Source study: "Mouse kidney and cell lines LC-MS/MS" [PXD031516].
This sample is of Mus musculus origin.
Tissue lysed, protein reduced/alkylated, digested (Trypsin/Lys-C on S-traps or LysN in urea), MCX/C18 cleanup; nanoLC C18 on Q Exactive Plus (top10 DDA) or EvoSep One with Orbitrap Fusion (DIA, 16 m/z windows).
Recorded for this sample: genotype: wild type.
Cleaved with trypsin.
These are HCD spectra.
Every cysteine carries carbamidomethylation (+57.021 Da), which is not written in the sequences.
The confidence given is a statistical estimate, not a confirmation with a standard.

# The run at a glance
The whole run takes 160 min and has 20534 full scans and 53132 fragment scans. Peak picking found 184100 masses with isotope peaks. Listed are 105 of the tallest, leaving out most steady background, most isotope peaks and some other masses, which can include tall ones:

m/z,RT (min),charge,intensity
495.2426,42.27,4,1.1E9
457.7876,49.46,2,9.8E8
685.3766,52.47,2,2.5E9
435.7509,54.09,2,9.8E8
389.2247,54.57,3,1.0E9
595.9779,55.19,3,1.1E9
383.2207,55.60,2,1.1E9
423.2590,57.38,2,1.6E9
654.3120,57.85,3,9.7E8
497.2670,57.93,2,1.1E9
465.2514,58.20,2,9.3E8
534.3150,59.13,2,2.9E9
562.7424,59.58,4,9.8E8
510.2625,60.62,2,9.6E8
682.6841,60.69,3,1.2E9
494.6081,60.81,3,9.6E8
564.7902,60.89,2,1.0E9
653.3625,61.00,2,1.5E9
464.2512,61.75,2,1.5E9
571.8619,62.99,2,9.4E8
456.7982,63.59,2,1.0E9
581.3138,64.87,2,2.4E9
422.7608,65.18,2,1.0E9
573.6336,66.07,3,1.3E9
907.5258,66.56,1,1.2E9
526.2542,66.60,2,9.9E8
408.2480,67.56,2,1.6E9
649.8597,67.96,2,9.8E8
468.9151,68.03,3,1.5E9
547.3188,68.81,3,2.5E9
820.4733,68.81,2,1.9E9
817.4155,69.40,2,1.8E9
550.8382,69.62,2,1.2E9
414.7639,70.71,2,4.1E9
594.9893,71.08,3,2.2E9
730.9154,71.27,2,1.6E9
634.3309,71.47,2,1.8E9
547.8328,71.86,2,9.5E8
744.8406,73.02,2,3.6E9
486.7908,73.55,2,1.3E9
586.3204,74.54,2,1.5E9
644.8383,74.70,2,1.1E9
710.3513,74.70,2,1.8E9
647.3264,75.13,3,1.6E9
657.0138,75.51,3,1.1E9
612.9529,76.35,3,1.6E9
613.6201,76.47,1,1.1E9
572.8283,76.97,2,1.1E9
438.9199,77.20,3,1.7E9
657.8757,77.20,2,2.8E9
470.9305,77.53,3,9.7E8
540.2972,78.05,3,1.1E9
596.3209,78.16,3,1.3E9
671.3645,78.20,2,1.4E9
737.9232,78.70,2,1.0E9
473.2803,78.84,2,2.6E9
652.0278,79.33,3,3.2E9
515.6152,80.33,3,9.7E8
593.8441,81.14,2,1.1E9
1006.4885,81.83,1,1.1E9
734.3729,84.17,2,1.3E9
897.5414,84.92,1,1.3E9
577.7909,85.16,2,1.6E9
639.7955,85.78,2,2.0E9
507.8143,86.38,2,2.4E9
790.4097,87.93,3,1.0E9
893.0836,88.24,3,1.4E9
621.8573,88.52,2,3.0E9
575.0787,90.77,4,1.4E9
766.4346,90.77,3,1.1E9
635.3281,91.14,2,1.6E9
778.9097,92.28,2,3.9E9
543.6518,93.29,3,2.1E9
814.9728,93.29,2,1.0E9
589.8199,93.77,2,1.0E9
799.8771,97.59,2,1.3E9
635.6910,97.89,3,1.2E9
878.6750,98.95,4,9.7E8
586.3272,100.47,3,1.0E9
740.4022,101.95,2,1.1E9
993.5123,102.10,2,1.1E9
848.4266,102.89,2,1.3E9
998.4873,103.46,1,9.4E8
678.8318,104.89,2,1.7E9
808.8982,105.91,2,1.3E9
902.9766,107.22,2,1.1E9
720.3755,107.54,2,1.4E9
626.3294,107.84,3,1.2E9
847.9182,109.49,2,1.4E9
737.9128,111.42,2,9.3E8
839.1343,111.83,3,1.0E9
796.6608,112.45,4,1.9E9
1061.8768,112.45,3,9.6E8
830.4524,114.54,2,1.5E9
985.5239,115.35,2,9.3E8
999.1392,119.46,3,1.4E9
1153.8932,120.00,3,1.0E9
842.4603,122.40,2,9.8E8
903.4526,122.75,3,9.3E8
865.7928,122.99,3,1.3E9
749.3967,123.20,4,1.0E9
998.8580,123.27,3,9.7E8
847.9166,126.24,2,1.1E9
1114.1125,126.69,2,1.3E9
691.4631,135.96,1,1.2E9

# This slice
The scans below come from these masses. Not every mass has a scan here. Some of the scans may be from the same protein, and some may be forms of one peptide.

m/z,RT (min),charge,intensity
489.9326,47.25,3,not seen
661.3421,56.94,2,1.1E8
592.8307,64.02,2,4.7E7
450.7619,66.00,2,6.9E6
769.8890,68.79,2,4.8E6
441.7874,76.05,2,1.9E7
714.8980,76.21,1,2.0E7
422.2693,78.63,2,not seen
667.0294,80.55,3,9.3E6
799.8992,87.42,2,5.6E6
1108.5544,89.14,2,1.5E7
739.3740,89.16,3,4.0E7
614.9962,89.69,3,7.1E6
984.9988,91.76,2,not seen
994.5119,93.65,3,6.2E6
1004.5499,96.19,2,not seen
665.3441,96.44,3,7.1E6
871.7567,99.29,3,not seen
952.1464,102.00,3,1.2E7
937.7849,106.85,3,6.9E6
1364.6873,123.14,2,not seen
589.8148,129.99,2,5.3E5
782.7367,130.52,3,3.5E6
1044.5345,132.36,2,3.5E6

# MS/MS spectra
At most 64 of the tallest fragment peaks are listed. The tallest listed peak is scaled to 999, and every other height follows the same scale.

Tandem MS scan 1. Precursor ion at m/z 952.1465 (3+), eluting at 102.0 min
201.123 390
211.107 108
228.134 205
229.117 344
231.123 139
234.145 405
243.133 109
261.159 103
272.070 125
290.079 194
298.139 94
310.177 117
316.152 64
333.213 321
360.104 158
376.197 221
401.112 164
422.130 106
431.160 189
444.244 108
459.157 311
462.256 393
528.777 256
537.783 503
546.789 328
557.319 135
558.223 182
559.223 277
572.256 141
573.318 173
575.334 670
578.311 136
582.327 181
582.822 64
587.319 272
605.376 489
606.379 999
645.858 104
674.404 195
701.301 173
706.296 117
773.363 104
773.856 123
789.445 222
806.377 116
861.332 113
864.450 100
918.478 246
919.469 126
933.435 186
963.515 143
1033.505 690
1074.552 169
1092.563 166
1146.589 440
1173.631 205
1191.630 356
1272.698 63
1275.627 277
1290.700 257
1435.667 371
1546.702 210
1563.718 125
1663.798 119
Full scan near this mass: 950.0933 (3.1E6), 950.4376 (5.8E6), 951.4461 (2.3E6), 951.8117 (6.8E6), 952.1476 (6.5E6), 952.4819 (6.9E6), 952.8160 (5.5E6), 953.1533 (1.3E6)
Peak labels:
m/z 234.145: y2 +SK
m/z 333.213: y3 +V
m/z 462.256: y4 +E
m/z 575.334: y5 +I
m/z 674.404: y6 +V
m/z 789.445: y7 +D
m/z 918.478: y8 +E
m/z 1033.505: y9 +D
m/z 1146.589: y10 +I
m/z 1275.627: y11 +E
m/z 1435.667: y12 +C
m/z 1563.718: y13 +Q
m/z 229.117: b2 +EV
m/z 1092.563: b10
m/z 546.789: b10²⁺
m/z 1191.630: b11 +V
m/z 1290.700: b12 +V
m/z 645.858: b12²⁺
m/z 444.244: y4-H2O
m/z 557.319: y5-H2O
m/z 1546.702: y13-NH3
m/z 773.363: y13-H2O²⁺
m/z 773.856: y13-NH3²⁺
m/z 211.107: b2-H2O
m/z 310.177: b3-H2O
m/z 1074.552: b10-H2O
m/z 537.783: b10-H2O²⁺
m/z 1173.631: b11-H2O
m/z 587.319: b11-H2O²⁺
m/z 1272.698: b12-H2O
m/z 201.123: a2
m/z 228.134: int(VQ)
m/z 243.133: int(EI)
m/z 272.070: int(CE-H2O)
m/z 290.079: int(CE)
m/z 298.139: int(SVE-H2O)
m/z 316.152: int(SVE)
m/z 360.104: int(DED)
Peptide: EVVKHPSVESVVQCEIDEDVIEVSK isolated at M+1
Estimated confidence: near certain
Protein: Spermidine synthase (Srm, Q64674)

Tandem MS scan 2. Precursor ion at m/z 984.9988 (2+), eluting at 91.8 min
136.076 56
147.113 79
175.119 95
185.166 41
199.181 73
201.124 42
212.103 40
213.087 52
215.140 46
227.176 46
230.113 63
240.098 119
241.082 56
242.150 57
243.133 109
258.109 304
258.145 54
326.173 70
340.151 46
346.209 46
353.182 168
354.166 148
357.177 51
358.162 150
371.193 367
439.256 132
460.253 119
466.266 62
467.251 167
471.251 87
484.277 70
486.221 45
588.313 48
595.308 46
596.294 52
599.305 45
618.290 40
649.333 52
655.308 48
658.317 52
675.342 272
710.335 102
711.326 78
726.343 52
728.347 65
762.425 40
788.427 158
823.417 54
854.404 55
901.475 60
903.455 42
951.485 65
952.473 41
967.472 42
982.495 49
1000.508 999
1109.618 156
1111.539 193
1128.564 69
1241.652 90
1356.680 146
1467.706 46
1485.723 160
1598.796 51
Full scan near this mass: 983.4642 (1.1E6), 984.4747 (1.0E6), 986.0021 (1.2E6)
Peak labels:
m/z 147.113: y1 +K
m/z 346.209: y3 +AQ
m/z 460.253: y4 +N
m/z 588.313: y5 +Q
m/z 675.342: y6 +S
m/z 788.427: y7 +I
m/z 903.455: y8 +D
m/z 1000.508: y9 +P
m/z 1128.564: y10 +Q
m/z 1241.652: y11 +L
m/z 1356.680: y12 +D
m/z 1485.723: y13 +E
m/z 1598.796: y14 +I
m/z 258.109: b2 +QE
m/z 371.193: b3 +L
m/z 484.277: b4 +I
m/z 728.347: b6 +ED
m/z 258.145: y2-NH3
m/z 658.317: y6-NH3
m/z 982.495: y9-H2O
m/z 1111.539: y10-NH3
m/z 1467.706: y13-H2O
m/z 240.098: b2-H2O
m/z 241.082: b2-NH3
m/z 353.182: b3-H2O
m/z 354.166: b3-NH3
m/z 466.266: b4-H2O
m/z 467.251: b4-NH3
m/z 595.308: b5-H2O
m/z 596.294: b5-NH3
m/z 710.335: b6-H2O
m/z 711.326: b6-NH3
m/z 823.417: b7-H2O
m/z 951.485: b8-H2O
m/z 952.473: b8-NH3
m/z 230.113: a2
m/z 199.181: int(LI-CO)
m/z 201.124: int(IS)
m/z 213.087: int(PD)
m/z 215.140: int(EL-CO)
m/z 227.176: int(LI)
m/z 242.150: int(LQ)
m/z 243.133: int(EL)
m/z 326.173: int(PDI)
m/z 340.151: int(IED-H2O)
m/z 357.177: int(DLQ)
m/z 358.162: int(IED)
m/z 486.221: int(EDLQ)
m/z 655.308: int(PDISQN)
Peptide: QELIEDLQPDISQNAQK
Estimated confidence: near certain
Protein: Protein Hook homolog 1 (Hook1, Q8BIL5)

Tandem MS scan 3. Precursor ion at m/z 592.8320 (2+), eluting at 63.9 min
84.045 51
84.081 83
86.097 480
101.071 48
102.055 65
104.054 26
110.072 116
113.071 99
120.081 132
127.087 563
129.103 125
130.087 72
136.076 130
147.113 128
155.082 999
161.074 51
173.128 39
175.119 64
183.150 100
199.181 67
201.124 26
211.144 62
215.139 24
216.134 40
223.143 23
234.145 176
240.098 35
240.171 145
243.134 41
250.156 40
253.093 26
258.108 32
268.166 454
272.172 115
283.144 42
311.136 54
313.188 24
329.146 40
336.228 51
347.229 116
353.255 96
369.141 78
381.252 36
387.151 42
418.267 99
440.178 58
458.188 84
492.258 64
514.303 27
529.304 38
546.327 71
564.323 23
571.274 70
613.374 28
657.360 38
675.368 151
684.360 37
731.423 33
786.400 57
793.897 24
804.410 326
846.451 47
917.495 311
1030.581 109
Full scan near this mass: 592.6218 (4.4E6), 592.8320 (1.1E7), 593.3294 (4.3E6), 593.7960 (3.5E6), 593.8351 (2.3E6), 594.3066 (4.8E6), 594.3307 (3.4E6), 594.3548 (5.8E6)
Peak labels:
m/z 147.113: y1 +K
m/z 234.145: y2 +S
m/z 347.229: y3 +L
m/z 418.267: y4 +A
m/z 546.327: y5 +Q
m/z 675.368: y6 +E
m/z 804.410: y7 +E
m/z 917.495: y8 +L
m/z 1030.581: y9 +L
m/z 564.323: y10²⁺ +P
m/z 155.082: b2 +GP
m/z 268.166: b3 +L
m/z 381.252: b4 +L
m/z 129.103: y1-H2O
m/z 130.087: y1-NH3
m/z 216.134: y2-H2O
m/z 529.304: y5-NH3
m/z 657.360: y6-H2O
m/z 786.400: y7-H2O
m/z 250.156: b3-H2O
m/z 127.087: a2
m/z 240.171: a3
m/z 353.255: a4
m/z 173.128: int(LS-CO)
m/z 183.150: int(PL-CO)
m/z 201.124: int(LS)
m/z 211.144: int(PL)
m/z 215.139: int(LE-CO)
m/z 240.098: int(EQ-H2O)
m/z 243.134: int(LE)
m/z 258.108: int(EQ)
m/z 311.136: int(EQA-H2O)
m/z 313.188: int(QAL)
m/z 329.146: int(EQA)
m/z 369.141: int(EEQ-H2O)
m/z 387.151: int(EEQ)
m/z 458.188: int(EEQA)
m/z 84.045: E-H2O immonium
m/z 84.081: K-NH3 immonium
m/z 86.097: L/I immonium
m/z 101.071: Q immonium
m/z 102.055: E immonium
Peptide: GPLLEEQALSK
Estimated confidence: near certain
Protein: Protein FAM98B (Fam98b, Q80VD1)

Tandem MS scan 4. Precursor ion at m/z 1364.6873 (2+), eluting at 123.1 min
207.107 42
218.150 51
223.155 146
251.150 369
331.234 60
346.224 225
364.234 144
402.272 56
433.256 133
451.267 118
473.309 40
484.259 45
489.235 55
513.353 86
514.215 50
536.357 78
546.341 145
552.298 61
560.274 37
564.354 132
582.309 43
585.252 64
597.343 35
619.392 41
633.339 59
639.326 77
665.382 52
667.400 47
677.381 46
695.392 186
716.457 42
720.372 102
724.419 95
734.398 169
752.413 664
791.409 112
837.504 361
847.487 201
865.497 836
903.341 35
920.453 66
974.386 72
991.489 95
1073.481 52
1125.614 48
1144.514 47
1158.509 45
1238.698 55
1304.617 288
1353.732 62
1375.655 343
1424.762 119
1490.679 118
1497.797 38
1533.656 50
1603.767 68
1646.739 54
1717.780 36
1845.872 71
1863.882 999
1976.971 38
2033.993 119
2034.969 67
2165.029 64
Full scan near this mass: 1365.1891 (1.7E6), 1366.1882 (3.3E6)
Peak labels:
m/z 218.150: y2 +AK
m/z 331.234: y3 +L
m/z 402.272: y4 +A
m/z 473.309: y5 +A
m/z 633.339: y6 +C
m/z 720.372: y7 +S
m/z 791.409: y8 +A
m/z 920.453: y9 +E
m/z 991.489: y10 +A
m/z 1304.617: y13 +PSE
m/z 1375.655: y14 +A
m/z 1490.679: y15 +D
m/z 1603.767: y16 +L
m/z 1863.882: y18 +PY
m/z 1976.971: y19 +I
m/z 2033.993: y20 +G
m/z 2165.029: y21 +M
m/z 251.150: b2 +HL
m/z 364.234: b3 +L
m/z 451.267: b4 +S
m/z 564.354: b5 +L
m/z 695.392: b6 +M
m/z 752.413: b7 +G
m/z 865.497: b8 +I
m/z 1125.614: b10 +PY
m/z 1238.698: b11 +L
m/z 1353.732: b12 +D
m/z 1424.762: b13 +A
m/z 1845.872: y18-H2O
m/z 346.224: b3-H2O
m/z 433.256: b4-H2O
m/z 546.341: b5-H2O
m/z 677.381: b6-H2O
m/z 734.398: b7-H2O
m/z 847.487: b8-H2O
m/z 223.155: a2
m/z 536.357: a5
m/z 667.400: a6
m/z 724.419: a7
m/z 837.504: a8
m/z 489.235: int(PYLD)
m/z 514.215: int(PSEAE)
m/z 560.274: int(PYLDA)
m/z 585.252: int(PSEAEA)
Peptide: HLLSLMGIPYLDAPSEAEASCAALAK
Estimated confidence: near certain
Protein: Flap endonuclease 1 (Fen1, P39749)

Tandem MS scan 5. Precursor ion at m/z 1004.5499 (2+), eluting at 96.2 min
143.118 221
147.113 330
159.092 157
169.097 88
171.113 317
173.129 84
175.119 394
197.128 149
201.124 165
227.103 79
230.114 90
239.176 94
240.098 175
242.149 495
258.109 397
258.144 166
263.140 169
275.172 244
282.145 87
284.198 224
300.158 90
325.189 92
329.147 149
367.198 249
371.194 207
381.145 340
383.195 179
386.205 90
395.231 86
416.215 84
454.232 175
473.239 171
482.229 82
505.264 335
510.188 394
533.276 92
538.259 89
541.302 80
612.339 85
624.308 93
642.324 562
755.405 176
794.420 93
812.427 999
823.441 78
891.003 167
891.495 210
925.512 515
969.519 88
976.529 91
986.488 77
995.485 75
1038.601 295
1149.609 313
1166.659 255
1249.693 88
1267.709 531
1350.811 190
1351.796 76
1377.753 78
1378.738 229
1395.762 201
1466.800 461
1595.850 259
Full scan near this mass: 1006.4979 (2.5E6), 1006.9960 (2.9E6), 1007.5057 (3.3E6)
Peak labels:
m/z 147.113: y1 +K
m/z 275.172: y2 +Q
m/z 505.264: y4 +TE
m/z 642.324: y5 +H
m/z 755.405: y6 +L
m/z 812.427: y7 +G
m/z 925.512: y8 +I
m/z 1038.601: y9 +L
m/z 1166.659: y10 +Q
m/z 1267.709: y11 +T
m/z 1395.762: y12 +Q
m/z 1466.800: y13 +A
m/z 1595.850: y14 +E
m/z 171.113: b2 +GL
m/z 284.198: b3 +L
m/z 541.302: b5 +QE
m/z 612.339: b6 +A
m/z 258.144: y2-NH3
m/z 386.205: y3-H2O
m/z 624.308: y5-H2O
m/z 794.420: y7-H2O
m/z 1249.693: y11-H2O
m/z 1377.753: y12-H2O
m/z 1378.738: y12-NH3
m/z 395.231: b4-NH3
m/z 823.441: b8-H2O
m/z 143.118: a2
m/z 230.114: int(QT)
m/z 240.098: int(QE-H2O)
m/z 242.149: int(LQ)
m/z 258.109: int(QE)
m/z 329.147: int(QEA)
m/z 371.194: int(LQE)
Peptide: GLLQEAQTQLIGLHTEQK isolated at M+1
Estimated confidence: near certain
Protein: Sperm-associated antigen 5 (Spag5, Q7TME2)

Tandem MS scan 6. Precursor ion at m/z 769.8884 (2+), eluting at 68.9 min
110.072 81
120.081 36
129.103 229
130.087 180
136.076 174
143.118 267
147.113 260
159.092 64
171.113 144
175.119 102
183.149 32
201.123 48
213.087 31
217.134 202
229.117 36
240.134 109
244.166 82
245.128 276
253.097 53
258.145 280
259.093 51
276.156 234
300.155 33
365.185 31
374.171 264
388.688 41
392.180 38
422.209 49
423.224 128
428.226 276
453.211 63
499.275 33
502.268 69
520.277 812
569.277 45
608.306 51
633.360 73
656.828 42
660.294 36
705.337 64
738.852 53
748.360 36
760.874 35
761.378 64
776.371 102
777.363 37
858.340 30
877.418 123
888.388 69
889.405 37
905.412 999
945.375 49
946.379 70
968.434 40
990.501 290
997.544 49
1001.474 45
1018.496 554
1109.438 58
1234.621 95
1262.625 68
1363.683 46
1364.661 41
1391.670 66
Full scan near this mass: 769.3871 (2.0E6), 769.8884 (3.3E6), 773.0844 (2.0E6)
Peak labels: no ion series assigned
Peptide: unknown

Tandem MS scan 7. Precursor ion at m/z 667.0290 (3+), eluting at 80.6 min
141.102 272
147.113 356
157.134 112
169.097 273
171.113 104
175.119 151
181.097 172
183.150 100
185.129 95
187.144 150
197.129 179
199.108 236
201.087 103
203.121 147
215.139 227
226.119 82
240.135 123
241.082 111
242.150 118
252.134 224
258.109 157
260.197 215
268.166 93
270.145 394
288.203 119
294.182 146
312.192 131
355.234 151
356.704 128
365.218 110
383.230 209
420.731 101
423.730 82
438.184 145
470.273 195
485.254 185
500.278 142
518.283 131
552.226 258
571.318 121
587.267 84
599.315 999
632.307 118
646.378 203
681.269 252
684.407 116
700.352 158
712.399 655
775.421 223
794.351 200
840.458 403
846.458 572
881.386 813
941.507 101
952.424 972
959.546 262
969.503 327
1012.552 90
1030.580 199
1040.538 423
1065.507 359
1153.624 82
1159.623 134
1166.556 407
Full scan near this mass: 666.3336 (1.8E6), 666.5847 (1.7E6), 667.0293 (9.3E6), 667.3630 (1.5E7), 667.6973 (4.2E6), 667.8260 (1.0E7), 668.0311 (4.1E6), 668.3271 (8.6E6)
Peak labels:
m/z 147.113: y1 +K
m/z 260.197: y2 +L
m/z 518.283: y4 +EE
m/z 646.378: y5 +K
m/z 775.421: y6 +E
m/z 846.458: y7 +A
m/z 423.730: y7²⁺
m/z 959.546: y8 +I
m/z 1030.580: y9 +A
m/z 1159.623: y10 +E
m/z 470.273: b4
m/z 599.315: b5 +E
m/z 712.399: b6 +L
m/z 356.704: b6²⁺
m/z 840.458: b7 +Q
m/z 420.731: b7²⁺
m/z 969.503: b8 +E
m/z 485.254: b8²⁺
m/z 1040.538: b9 +A
m/z 1153.624: b10 +I
m/z 500.278: y4-H2O
m/z 571.318: a5
m/z 684.407: a6
m/z 941.507: a8
m/z 157.134: int(AL-CO)
m/z 185.129: int(AL)
m/z 201.087: int(EA)
m/z 242.150: int(LQ)
m/z 258.109: int(QE)
Peptide: RALEELQEAIAEKEELK
Estimated confidence: near certain
Protein: Protein Hook homolog 1 (Hook1, Q8BIL5)
Likely co-fragmented peptide: APTLASLENCMK (2+, m/z 667.83): b2 169.097, b3 270.145, b4 383.230, y3 438.184, y4 552.226, y5 681.269, y6 794.351, y7 881.386, y8 952.424, y9 1065.507, y10 1166.556

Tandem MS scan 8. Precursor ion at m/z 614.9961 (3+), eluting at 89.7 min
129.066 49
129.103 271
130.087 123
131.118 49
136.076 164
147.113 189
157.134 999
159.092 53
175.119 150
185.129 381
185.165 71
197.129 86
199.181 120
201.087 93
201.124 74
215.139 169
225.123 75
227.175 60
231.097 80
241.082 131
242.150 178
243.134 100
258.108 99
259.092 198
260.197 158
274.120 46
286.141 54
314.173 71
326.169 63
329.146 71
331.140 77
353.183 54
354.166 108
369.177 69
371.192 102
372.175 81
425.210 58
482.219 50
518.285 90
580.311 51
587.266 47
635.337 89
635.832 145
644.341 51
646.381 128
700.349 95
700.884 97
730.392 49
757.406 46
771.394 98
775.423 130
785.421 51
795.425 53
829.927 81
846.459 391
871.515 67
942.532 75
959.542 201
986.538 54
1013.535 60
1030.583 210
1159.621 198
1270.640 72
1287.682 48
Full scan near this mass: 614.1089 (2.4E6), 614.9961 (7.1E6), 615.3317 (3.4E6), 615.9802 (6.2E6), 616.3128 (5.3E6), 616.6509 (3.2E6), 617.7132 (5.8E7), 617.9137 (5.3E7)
Relative to scan 7, this peptide measures about 156.10 Da lighter. The peaks in common include that scan's y2, y4, y5, y6, y7, y8, y9 and y10. Moved by the same mass: scan 7's b4 to 314.173 (b3 here).
Peak labels:
m/z 147.113: y1 +K
m/z 260.197: y2 +L
m/z 518.285: y4 +EE
m/z 646.381: y5 +K
m/z 775.423: y6 +E
m/z 846.459: y7 +A
m/z 959.542: y8 +I
m/z 1030.583: y9 +A
m/z 1159.621: y10 +E
m/z 580.311: y10²⁺
m/z 1287.682: y11 +Q
m/z 644.341: y11²⁺
m/z 700.884: y12²⁺ +L
m/z 829.927: y14²⁺ +EE
m/z 185.129: b2 +AL
m/z 314.173: b3 +E
m/z 129.103: y1-H2O
m/z 130.087: y1-NH3
m/z 757.406: y6-H2O
m/z 1270.640: y11-NH3
m/z 635.337: y11-H2O²⁺
m/z 635.832: y11-NH3²⁺
m/z 425.210: b4-H2O
m/z 157.134: a2
m/z 201.087: int(EA)
m/z 215.139: int(LE-CO)
m/z 225.123: int(LE-H2O)
m/z 231.097: int(EE-CO)
m/z 241.082: int(EE-H2O)
m/z 242.150: int(LQ)
m/z 243.134: int(LE)
m/z 258.108: int(QE)
m/z 259.092: int(EE)
m/z 329.146: int(QEA)
m/z 353.183: int(ELQ-H2O)
m/z 354.166: int(LEE-H2O)
m/z 371.192: int(ELQ)
m/z 372.175: int(LEE)
Peptide: ALEELQEAIAEKEELK
Estimated confidence: near certain
Protein: Protein Hook homolog 1 (Hook1, Q8BIL5)

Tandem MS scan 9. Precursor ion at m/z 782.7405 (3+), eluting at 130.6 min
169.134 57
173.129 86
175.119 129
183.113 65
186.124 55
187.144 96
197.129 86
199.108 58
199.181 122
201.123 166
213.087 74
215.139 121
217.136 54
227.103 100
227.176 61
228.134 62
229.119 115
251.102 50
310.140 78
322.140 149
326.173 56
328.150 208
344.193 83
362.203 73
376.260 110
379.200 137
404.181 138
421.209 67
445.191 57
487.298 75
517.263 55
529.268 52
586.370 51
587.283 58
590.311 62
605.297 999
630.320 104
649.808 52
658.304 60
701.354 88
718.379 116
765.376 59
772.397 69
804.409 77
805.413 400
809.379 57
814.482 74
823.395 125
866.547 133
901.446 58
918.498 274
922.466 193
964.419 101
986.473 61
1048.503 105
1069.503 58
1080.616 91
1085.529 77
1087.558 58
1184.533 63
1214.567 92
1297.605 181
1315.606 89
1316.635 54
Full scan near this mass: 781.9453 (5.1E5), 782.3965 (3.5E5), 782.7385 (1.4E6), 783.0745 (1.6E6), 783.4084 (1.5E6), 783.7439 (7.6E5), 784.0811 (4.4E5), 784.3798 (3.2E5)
Peak labels:
m/z 379.200: y3 +TMK
m/z 605.297: y5 +PE
m/z 718.379: y6 +I
m/z 805.413: y7 +S
m/z 918.498: y8 +L
m/z 229.119: b2 +LD
m/z 445.191: b4 +DT
m/z 823.395: b7 +IQH
m/z 922.466: b8 +V
m/z 1085.529: b9 +Y
m/z 1214.567: b10 +E
m/z 1315.606: b11 +T
m/z 658.304: b11²⁺
m/z 587.283: y5-H2O
m/z 701.354: y6-NH3
m/z 1297.605: b11-H2O
m/z 649.808: b11-NH3²⁺
m/z 201.123: a2
m/z 187.144: int(TI-CO)
m/z 197.129: int(TI-H2O)
m/z 199.108: int(PE-CO)
m/z 199.181: int(LL-CO)
m/z 215.139: int(TI)
m/z 227.103: int(PE)
m/z 227.176: int(LL)
m/z 310.140: int(PET-H2O)
m/z 328.150: int(PET)
Peptide: LDDTIQHVYETLLSIPETMK
Estimated confidence: very likely
Protein: Sperm-associated antigen 5 (Spag5, Q7TME2)

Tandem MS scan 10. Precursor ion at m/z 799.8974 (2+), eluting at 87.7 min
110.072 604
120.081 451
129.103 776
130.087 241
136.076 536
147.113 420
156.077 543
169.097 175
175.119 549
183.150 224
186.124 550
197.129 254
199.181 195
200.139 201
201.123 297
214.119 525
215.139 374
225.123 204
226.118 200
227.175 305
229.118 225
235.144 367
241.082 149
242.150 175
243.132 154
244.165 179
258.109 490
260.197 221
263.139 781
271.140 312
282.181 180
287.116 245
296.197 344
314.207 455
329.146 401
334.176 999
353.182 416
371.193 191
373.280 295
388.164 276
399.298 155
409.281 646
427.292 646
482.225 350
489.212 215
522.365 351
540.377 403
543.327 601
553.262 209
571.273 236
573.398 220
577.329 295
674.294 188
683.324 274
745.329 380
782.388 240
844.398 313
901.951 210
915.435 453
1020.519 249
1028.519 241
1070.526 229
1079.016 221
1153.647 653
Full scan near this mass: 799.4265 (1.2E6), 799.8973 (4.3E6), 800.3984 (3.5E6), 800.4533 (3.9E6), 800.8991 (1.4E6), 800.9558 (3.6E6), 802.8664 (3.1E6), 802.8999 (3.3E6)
Peak labels:
m/z 156.077: y1 +H
m/z 287.116: y2 +M
m/z 388.164: y3 +T
m/z 489.212: y4 +T
m/z 674.294: y6 +NA
m/z 745.329: y7 +A
m/z 844.398: y8 +V
m/z 915.435: y9 +A
m/z 1028.519: y10 +I
m/z 243.132: b2 +EI
m/z 371.193: b3 +Q
m/z 571.273: b5 +EA
m/z 225.123: b2-H2O
m/z 353.182: b3-H2O
m/z 482.225: b4-H2O
m/z 553.262: b5-H2O
m/z 215.139: a2
m/z 242.150: int(AVA)
m/z 329.146: int(QEA)
m/z 110.072: H immonium
Peptide: EIQEAIAVANATTMH
Estimated confidence: near certain
Protein: Transcriptional regulator QRICH1 (Qrich1, Q3UA37)

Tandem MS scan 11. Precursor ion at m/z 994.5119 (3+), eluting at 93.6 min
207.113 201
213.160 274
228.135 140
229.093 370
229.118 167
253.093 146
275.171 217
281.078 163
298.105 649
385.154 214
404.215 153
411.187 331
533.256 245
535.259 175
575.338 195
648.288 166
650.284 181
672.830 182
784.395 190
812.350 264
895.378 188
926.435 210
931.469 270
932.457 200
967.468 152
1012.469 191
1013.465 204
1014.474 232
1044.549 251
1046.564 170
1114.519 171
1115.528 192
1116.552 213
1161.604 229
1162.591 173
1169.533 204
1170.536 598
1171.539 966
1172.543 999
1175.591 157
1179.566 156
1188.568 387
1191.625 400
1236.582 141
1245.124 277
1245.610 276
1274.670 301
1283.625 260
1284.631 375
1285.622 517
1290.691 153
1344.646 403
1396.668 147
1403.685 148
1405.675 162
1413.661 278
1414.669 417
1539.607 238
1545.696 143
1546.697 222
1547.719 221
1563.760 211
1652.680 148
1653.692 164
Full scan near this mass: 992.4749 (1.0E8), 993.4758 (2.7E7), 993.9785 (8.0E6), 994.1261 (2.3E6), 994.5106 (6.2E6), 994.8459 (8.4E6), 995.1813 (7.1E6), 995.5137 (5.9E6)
Peak labels:
m/z 1046.564: y9
m/z 1161.604: y10 +D
m/z 1274.670: y11 +I
m/z 1563.760: y13 +CE
m/z 229.118: b2 +EV
m/z 1191.625: b11
m/z 1290.691: b12 +V
m/z 1546.697: y13-NH3
Peptide: EVVKHPSVESVVQCEIDEDVIEVSKK
Estimated confidence: very likely
Protein: Spermidine synthase (Srm, Q64674)

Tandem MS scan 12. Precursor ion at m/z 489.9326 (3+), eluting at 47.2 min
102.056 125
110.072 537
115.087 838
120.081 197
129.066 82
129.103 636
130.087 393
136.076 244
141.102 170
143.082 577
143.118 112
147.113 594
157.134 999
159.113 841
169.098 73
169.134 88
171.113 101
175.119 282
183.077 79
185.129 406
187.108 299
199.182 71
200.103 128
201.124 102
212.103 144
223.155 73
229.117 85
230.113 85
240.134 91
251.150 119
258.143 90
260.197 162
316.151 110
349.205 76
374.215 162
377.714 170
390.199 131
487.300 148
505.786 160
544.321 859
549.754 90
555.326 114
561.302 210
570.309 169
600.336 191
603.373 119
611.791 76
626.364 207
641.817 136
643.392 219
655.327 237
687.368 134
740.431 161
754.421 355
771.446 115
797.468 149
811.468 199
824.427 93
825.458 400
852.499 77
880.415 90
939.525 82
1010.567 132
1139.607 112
Peak labels:
m/z 147.113: y1 +K
m/z 260.197: y2 +L
m/z 603.373: y5 +TEL
m/z 740.431: y6 +H
m/z 811.468: y7 +A
m/z 939.525: y8 +Q
m/z 1010.567: y9 +A
m/z 505.786: y9²⁺
m/z 1139.607: y10 +E
m/z 570.309: y10²⁺
m/z 143.082: b2 +AA
m/z 230.113: b3 +S
m/z 129.103: y1-H2O
m/z 130.087: y1-NH3
m/z 561.302: y10-H2O²⁺
m/z 212.103: b3-H2O
m/z 115.087: a2
m/z 240.134: int(ASV-H2O)
m/z 258.143: int(ASV)
m/z 316.151: int(SVE)
m/z 102.056: E immonium
m/z 110.072: H immonium
Peptide: AASVEAQAHTELLK
Estimated confidence: near certain
Protein: Golgb1 protein (Golgb1, B2RWW2)
Likely co-fragmented peptide: ALALNCHSPINEK (3+, m/z 489.59): b2 185.129, y3 390.199, y5 600.336, y6 687.368, y7 824.427

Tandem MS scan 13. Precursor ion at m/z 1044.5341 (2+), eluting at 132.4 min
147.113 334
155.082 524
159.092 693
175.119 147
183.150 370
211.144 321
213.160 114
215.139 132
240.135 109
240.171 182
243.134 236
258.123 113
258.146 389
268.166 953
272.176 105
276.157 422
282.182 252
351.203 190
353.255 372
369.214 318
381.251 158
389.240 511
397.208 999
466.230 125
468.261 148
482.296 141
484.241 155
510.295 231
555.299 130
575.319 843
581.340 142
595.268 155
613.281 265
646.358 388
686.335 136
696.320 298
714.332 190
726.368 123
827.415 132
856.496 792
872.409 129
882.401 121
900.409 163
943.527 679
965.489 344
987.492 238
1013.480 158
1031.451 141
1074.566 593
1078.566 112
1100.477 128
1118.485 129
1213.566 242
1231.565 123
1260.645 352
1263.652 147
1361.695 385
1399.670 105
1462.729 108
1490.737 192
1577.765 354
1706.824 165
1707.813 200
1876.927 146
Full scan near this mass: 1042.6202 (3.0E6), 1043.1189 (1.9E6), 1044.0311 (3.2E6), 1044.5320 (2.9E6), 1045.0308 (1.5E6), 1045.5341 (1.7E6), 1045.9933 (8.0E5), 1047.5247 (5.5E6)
Peak labels:
m/z 147.113: y1 +K
m/z 276.157: y2 +E
m/z 389.240: y3 +L
m/z 575.319: y4 +W
m/z 646.358: y5 +A
m/z 856.496: y7 +PL
m/z 943.527: y8 +S
m/z 1074.566: y9 +M
m/z 1260.645: y10 +W
m/z 1361.695: y11 +T
m/z 1490.737: y12 +E
m/z 1577.765: y13 +S
m/z 1706.824: y14 +E
m/z 1876.927: y16 +GL
m/z 987.492: y17²⁺ +P
m/z 211.144: b2 +IP
m/z 268.166: b3 +G
m/z 381.251: b4 +L
m/z 510.295: b5 +E
m/z 726.368: b7 +SE
m/z 827.415: b8 +T
m/z 1231.565: b11 +WMS
m/z 258.146: y2-H2O
m/z 1213.566: b11-H2O
m/z 183.150: a2
m/z 240.171: a3
m/z 353.255: a4
m/z 482.296: a5
m/z 155.082: int(PG)
m/z 215.139: int(LE-CO)
m/z 243.134: int(LE)
m/z 258.123: int(AW)
m/z 282.182: int(PLA)
m/z 369.214: int(SPLA)
m/z 397.208: int(PGLE)
m/z 468.261: int(PLAW)
m/z 484.241: int(PGLES)
m/z 613.281: int(PGLESE)
m/z 159.092: W immonium
Peptide: IPGLESETWMSPLAWLEK isolated at M+1
Estimated confidence: near certain
Protein: Sperm-associated antigen 5 (Spag5, Q7TME2)

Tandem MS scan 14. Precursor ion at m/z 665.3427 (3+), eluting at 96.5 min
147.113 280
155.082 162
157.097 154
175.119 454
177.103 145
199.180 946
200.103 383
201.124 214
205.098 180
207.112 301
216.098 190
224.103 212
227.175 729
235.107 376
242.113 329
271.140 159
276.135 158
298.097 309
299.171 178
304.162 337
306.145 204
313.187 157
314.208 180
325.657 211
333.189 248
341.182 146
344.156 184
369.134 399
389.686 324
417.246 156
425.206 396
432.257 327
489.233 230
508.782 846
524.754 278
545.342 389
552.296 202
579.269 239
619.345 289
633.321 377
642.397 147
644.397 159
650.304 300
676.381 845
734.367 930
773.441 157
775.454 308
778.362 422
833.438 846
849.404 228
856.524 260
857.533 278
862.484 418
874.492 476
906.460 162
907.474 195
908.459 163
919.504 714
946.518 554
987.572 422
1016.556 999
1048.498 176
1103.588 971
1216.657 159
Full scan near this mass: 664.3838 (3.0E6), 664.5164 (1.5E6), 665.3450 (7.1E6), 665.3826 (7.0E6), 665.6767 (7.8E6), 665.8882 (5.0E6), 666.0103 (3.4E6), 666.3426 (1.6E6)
Peak labels:
m/z 175.119: y1 +R
m/z 304.162: y2 +E
m/z 417.246: y3 +L
m/z 633.321: y5 +SE
m/z 734.367: y6 +T
m/z 833.438: y7 +V
m/z 946.518: y8 +L
m/z 1216.657: y11 +AQA
m/z 298.097: b2 +CH
m/z 369.134: b3 +A
m/z 579.269: b5 +PL
m/z 650.304: b6 +A
m/z 325.657: b6²⁺
m/z 778.362: b7 +Q
m/z 389.686: b7²⁺
m/z 849.404: b8 +A
m/z 425.206: b8²⁺
m/z 489.233: b9²⁺ +Q
m/z 1048.498: b10 +A
m/z 524.754: b10²⁺
m/z 271.140: int(AQA)
m/z 313.187: int(LAQ)
Peptide: CHAPLAQAQALVTSELER
Estimated confidence: near certain
Protein: Protein FAM136A (Fam136a, Q9CR98)
Likely co-fragmented peptide: LLSPGSVMLVSAR (2+, m/z 665.38): b2 227.175, b3 314.208, y3 333.189, y4 432.257, y5 545.342, y6 676.381, y7 775.454, y8 862.484, y9 919.504, y10 1016.556, y11 1103.588

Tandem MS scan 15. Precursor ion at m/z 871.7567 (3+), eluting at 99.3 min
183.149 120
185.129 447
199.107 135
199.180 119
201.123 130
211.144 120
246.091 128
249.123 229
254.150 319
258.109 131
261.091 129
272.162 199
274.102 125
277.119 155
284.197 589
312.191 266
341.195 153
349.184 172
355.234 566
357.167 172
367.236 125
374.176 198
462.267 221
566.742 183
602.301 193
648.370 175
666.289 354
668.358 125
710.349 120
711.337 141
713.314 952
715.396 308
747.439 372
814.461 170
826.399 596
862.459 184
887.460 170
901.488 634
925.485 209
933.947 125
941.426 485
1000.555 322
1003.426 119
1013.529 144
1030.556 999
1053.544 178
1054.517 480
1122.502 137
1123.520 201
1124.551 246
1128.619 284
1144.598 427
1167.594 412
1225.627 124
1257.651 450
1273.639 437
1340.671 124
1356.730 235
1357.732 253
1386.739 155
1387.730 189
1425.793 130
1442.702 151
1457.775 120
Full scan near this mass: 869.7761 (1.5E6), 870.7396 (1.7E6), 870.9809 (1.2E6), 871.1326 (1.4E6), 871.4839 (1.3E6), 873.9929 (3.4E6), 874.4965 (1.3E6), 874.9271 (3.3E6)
Peak labels:
m/z 713.314: y6
m/z 357.167: y6²⁺
m/z 826.399: y7 +L
m/z 941.426: y8 +D
m/z 1054.517: y9 +I
m/z 1167.594: y10 +L
m/z 199.107: b2 +TP
m/z 312.191: b3 +I
m/z 1003.426: b10
m/z 284.197: a3
Peptide: TPIMGACGSQEQALLIDLPGHSCR isolated at M+2
Estimated confidence: very likely
Protein: Golgb1 protein (Golgb1, B2RWW2)

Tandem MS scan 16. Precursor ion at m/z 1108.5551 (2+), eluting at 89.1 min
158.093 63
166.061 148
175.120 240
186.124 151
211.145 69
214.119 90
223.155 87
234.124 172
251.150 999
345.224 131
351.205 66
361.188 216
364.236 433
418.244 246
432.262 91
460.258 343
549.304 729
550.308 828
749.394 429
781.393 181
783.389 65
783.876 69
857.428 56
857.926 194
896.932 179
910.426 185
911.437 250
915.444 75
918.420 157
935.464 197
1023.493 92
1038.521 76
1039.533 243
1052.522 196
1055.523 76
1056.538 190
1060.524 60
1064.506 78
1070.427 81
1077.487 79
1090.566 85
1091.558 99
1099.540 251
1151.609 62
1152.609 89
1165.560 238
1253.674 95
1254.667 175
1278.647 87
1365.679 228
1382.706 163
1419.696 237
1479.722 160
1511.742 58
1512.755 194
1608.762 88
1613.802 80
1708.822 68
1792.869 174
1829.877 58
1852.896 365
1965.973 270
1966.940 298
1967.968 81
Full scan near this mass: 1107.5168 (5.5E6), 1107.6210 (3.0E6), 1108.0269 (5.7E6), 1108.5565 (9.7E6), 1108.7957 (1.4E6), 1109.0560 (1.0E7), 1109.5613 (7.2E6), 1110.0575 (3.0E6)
Peak labels:
m/z 175.120: y1 +R
m/z 345.224: y3 +LG
m/z 749.394: y6 +FQE
m/z 935.464: y8 +AD
m/z 1064.506: y9 +E
m/z 1165.560: y10 +T
m/z 1278.647: y11 +L
m/z 1365.679: y12 +S
m/z 1479.722: y13 +N
m/z 1708.822: y15 +TQ
m/z 1852.896: y17 +GS
m/z 1965.973: y18 +L
m/z 251.150: b2 +LH
m/z 364.236: b3 +L
m/z 1152.609: b11
m/z 158.093: y1-NH3
m/z 918.420: y8-NH3
m/z 1966.940: b18-H2O
m/z 1967.968: b18-NH3
m/z 223.155: a2
m/z 1099.540: parent-H2O²⁺
Peptide: LHLGSTQNSLTEADFQELGR
Estimated confidence: near certain
Protein: Vacuolar protein sorting-associated protein 4B (Vps4b, P46467)
Likely co-fragmented peptide: GLSEDTTEETLKESFEGSVR (2+, m/z 1107.52): y4 418.244, y7 781.393, y8 910.426, y9 1038.521, y10 1151.609

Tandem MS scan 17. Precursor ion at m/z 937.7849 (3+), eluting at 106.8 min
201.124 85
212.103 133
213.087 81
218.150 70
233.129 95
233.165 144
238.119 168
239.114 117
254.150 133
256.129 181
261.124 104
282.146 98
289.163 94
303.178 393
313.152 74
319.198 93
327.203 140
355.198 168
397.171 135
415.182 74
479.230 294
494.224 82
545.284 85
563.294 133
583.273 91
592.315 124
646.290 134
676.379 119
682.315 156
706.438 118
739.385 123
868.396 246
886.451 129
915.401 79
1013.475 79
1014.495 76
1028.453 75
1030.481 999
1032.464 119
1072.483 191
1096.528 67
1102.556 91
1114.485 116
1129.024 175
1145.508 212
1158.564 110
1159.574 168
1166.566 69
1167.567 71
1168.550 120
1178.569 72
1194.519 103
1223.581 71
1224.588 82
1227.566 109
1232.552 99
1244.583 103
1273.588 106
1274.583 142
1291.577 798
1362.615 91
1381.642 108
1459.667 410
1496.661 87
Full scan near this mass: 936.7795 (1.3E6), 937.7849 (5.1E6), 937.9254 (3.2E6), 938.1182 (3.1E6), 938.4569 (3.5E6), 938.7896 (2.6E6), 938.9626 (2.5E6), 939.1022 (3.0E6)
Peak labels:
m/z 289.163: y2 +NR
m/z 1030.481: y9
m/z 1145.508: y10 +D
m/z 1244.583: y11 +V
m/z 1381.642: y12 +H
m/z 1496.661: y13 +D
m/z 1072.483: y19²⁺
m/z 1129.024: y20²⁺ +L
m/z 1178.569: y21²⁺ +V
m/z 201.124: b2 +LS
m/z 682.315: y12-H2O²⁺
m/z 1028.453: y18-NH3²⁺
m/z 238.119: int(PSA-H2O)
m/z 256.129: int(PSA)
m/z 355.198: int(PSAV)
Peptide: LSPSAVLAQDFSVDHVDPGEETVENR
Estimated confidence: very likely
Protein: Sperm-associated antigen 5 (Spag5, Q7TME2)
Likely co-fragmented peptide: EGIDPAPYYWYTDQR (2+, m/z 937.42): y2 303.178, b4 415.182, b6 583.273, y6 868.396, y8 1194.519, y9 1291.577, y10 1362.615, y11 1459.667

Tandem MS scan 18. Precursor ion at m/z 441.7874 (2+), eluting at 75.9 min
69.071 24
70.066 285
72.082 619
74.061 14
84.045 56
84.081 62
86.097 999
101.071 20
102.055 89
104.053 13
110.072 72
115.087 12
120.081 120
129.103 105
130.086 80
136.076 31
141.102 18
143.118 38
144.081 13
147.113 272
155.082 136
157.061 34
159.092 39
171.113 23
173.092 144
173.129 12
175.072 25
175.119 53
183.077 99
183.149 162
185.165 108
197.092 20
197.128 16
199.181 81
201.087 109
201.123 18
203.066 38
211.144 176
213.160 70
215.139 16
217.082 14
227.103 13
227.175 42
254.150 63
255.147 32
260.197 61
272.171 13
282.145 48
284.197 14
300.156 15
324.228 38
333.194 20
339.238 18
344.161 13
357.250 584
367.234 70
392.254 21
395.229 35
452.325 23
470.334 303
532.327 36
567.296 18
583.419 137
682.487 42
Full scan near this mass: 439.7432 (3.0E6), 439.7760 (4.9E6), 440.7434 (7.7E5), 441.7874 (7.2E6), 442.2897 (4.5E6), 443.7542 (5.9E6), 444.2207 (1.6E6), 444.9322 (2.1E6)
Peak labels:
m/z 147.113: y1 +K
m/z 260.197: y2 +I
m/z 357.250: y3 +P
m/z 470.334: y4 +L
m/z 583.419: y5 +I
m/z 682.487: y6 +V
m/z 201.087: b2 +EA
m/z 300.156: b3 +V
m/z 129.103: y1-H2O
m/z 130.086: y1-NH3
m/z 339.238: y3-H2O
m/z 452.325: y4-H2O
m/z 183.077: b2-H2O
m/z 282.145: b3-H2O
m/z 395.229: b4-H2O
m/z 102.055: a1
m/z 173.092: a2
m/z 143.118: int(AV-CO)
m/z 171.113: int(AV)
m/z 183.149: int(LP-CO)
m/z 185.165: int(VI-CO)
m/z 199.181: int(IL-CO)
m/z 211.144: int(LP)
m/z 213.160: int(VI)
m/z 227.175: int(IL)
m/z 284.197: int(AVI)
m/z 324.228: int(ILP)
m/z 70.066: P immonium
m/z 72.082: V immonium
m/z 84.045: E-H2O immonium
m/z 84.081: K-NH3 immonium
m/z 86.097: L/I immonium
Peptide: EAVILPIK
Estimated confidence: near certain
Protein: Vacuolar protein sorting-associated protein 4B (Vps4b, P46467) (or a close relative)

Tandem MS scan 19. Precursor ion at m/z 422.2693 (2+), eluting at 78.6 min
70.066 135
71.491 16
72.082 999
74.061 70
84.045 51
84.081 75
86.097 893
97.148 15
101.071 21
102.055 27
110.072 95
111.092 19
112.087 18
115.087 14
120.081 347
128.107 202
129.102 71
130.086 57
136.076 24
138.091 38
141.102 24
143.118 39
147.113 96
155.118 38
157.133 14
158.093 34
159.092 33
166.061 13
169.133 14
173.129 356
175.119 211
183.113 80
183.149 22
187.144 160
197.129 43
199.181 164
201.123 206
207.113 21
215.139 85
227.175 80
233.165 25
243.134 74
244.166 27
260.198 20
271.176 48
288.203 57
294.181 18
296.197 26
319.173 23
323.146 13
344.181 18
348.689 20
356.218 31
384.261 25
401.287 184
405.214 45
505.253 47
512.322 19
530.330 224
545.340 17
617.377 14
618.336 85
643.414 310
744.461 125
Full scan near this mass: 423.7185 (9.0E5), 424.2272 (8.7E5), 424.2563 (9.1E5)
Peak labels:
m/z 175.119: y1 +R
m/z 288.203: y2 +L
m/z 401.287: y3 +L
m/z 530.330: y4 +E
m/z 643.414: y5 +L
m/z 744.461: y6 +T
m/z 201.123: b2 +VT
m/z 158.093: y1-NH3
m/z 271.176: y2-NH3
m/z 384.261: y3-NH3
m/z 512.322: y4-H2O
m/z 183.113: b2-H2O
m/z 296.197: b3-H2O
m/z 173.129: a2
m/z 187.144: int(TL-CO)
m/z 197.129: int(TL-H2O)
m/z 199.181: int(LL-CO)
m/z 215.139: int(TL)
m/z 227.175: int(LL)
m/z 243.134: int(LE)
m/z 344.181: int(TLE)
m/z 356.218: int(LEL)
m/z 72.082: V immonium
m/z 74.061: T immonium
m/z 84.045: E-H2O immonium
m/z 86.097: L/I immonium
m/z 102.055: E immonium
m/z 112.087: R-NH3 immonium
Peptide: VTLELLR
Estimated confidence: near certain
Protein: Sperm-associated antigen 5 (Spag5, Q7TME2)

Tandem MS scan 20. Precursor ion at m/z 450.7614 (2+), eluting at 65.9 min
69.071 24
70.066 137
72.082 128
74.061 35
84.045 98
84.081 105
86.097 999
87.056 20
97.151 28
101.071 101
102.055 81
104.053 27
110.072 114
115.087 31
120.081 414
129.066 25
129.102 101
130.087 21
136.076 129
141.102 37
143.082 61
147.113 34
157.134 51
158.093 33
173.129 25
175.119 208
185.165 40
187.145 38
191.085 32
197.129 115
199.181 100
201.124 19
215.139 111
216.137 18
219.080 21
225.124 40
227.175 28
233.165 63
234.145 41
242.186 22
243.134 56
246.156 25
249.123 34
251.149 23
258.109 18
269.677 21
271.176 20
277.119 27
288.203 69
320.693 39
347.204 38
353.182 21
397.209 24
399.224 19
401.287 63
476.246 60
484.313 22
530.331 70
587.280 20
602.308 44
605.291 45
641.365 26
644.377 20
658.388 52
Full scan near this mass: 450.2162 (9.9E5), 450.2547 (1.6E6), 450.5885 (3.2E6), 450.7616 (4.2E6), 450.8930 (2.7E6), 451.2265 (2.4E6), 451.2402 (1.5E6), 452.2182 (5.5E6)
Peak labels:
m/z 175.119: y1 +R
m/z 288.203: y2 +L
m/z 401.287: y3 +L
m/z 530.331: y4 +E
m/z 658.388: y5 +Q
m/z 243.134: b2 +EL
m/z 158.093: y1-NH3
m/z 271.176: y2-NH3
m/z 641.365: y5-NH3
m/z 320.693: y5-H2O²⁺
m/z 225.124: b2-H2O
m/z 353.182: b3-H2O
m/z 102.055: a1
m/z 215.139: a2
m/z 199.181: int(LL-CO)
m/z 227.175: int(LL)
m/z 258.109: int(QE)
m/z 84.045: E-H2O immonium
m/z 86.097: L/I immonium
m/z 101.071: Q immonium
Peptide: ELQELLR
Estimated confidence: near certain
Protein: Golgb1 protein (Golgb1, B2RWW2)
Likely co-fragmented peptide: LKELIFEETAR (3+, m/z 450.25): b2 242.186, y2 246.156, y3 347.204, y4 476.246, b4 484.313, y5 605.291

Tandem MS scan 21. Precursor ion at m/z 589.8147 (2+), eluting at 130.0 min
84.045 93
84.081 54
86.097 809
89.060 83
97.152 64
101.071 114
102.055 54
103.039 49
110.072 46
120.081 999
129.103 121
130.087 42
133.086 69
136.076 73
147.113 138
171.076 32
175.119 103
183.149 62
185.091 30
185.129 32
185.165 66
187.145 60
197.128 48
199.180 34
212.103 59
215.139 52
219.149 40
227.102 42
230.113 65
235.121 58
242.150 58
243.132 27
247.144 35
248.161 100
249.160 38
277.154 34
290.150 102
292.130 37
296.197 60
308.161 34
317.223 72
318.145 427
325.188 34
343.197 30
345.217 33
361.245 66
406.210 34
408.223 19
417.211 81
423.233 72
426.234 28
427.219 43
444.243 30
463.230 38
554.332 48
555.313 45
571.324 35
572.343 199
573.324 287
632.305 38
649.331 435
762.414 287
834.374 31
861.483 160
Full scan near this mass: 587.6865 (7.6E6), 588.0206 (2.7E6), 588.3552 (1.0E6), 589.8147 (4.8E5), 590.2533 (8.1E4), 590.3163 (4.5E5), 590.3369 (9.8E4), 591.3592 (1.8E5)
Peak labels:
m/z 175.119: y1 +R
m/z 423.233: y3 +FT
m/z 649.331: y5 +PE
m/z 762.414: y6 +L
m/z 861.483: y7 +V
m/z 171.076: b2 +[Formyl]-AA
m/z 318.145: b3 +F
m/z 417.211: b4 +V
m/z 406.210: y3-NH3
m/z 632.305: y5-NH3
m/z 290.150: a3
m/z 219.149: int(FV-CO)
m/z 227.102: int(PE)
m/z 247.144: int(FV)
m/z 84.045: E-H2O immonium
m/z 86.097: L/I immonium
m/z 102.055: E immonium
m/z 120.081: F immonium
Peptide: [Formyl]-AAFVLPEFTR
Estimated confidence: very likely
Protein: Spermidine synthase (Srm, Q64674)

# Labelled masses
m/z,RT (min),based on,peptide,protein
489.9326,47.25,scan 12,AASVEAQAHTELLK,Golgb1
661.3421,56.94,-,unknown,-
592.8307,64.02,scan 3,GPLLEEQALSK,Fam98b
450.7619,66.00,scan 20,ELQELLR,Golgb1
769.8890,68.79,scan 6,unknown,-
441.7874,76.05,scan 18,EAVILPIK,Vps4b (or a close relative)
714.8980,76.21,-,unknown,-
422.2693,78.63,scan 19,VTLELLR,Spag5
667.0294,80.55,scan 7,RALEELQEAIAEKEELK,Hook1
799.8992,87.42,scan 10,EIQEAIAVANATTMH,Qrich1
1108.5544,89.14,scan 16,LHLGSTQNSLTEADFQELGR,Vps4b
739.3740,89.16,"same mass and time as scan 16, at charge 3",LHLGSTQNSLTEADFQELGR,Vps4b
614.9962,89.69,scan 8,ALEELQEAIAEKEELK,Hook1
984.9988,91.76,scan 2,QELIEDLQPDISQNAQK,Hook1
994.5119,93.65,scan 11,EVVKHPSVESVVQCEIDEDVIEVSKK,Srm
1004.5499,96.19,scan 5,GLLQEAQTQLIGLHTEQK isolated at M+1,Spag5
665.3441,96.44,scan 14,CHAPLAQAQALVTSELER,Fam136a
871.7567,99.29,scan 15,TPIMGACGSQEQALLIDLPGHSCR isolated at M+2,Golgb1
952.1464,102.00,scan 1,EVVKHPSVESVVQCEIDEDVIEVSK isolated at M+1,Srm
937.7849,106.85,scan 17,LSPSAVLAQDFSVDHVDPGEETVENR,Spag5
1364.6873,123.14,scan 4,HLLSLMGIPYLDAPSEAEASCAALAK,Fen1
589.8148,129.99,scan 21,[Formyl]-AAFVLPEFTR,Srm
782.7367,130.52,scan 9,LDDTIQHVYETLLSIPETMK,Spag5
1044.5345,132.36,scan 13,IPGLESETWMSPLAWLEK isolated at M+1,Spag5

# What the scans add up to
- Scans 1, 11 and 21: 3 peptides of Spermidine synthase (Srm, Q64674). These scans cover residues 110-135 and 286-295 of its 302 residues.
- Scans 2, 7 and 8: 3 peptides of Protein Hook homolog 1 (Hook1, Q8BIL5). These scans cover residues 182-198 and 568-584 of its 728 residues.
- Scans 5, 9, 13, 17 and 19: 5 peptides of Sperm-associated antigen 5 (Spag5, Q7TME2). These scans cover residues 228-253, 311-328, 582-599, 797-803 and 1133-1152 of its 1165 residues.
- Scans 12, 15 and 20: 3 peptides of Golgb1 protein (Golgb1, B2RWW2). These scans cover residues 1347-1360, 1997-2003 and 3170-3193 of its 3238 residues.
- Scans 16 and 18: 2 peptides of Vacuolar protein sorting-associated protein 4B (Vps4b, P46467). These scans cover residues 148-155 and 312-331 of its 444 residues. 1 of the peptides could also come from a close relative.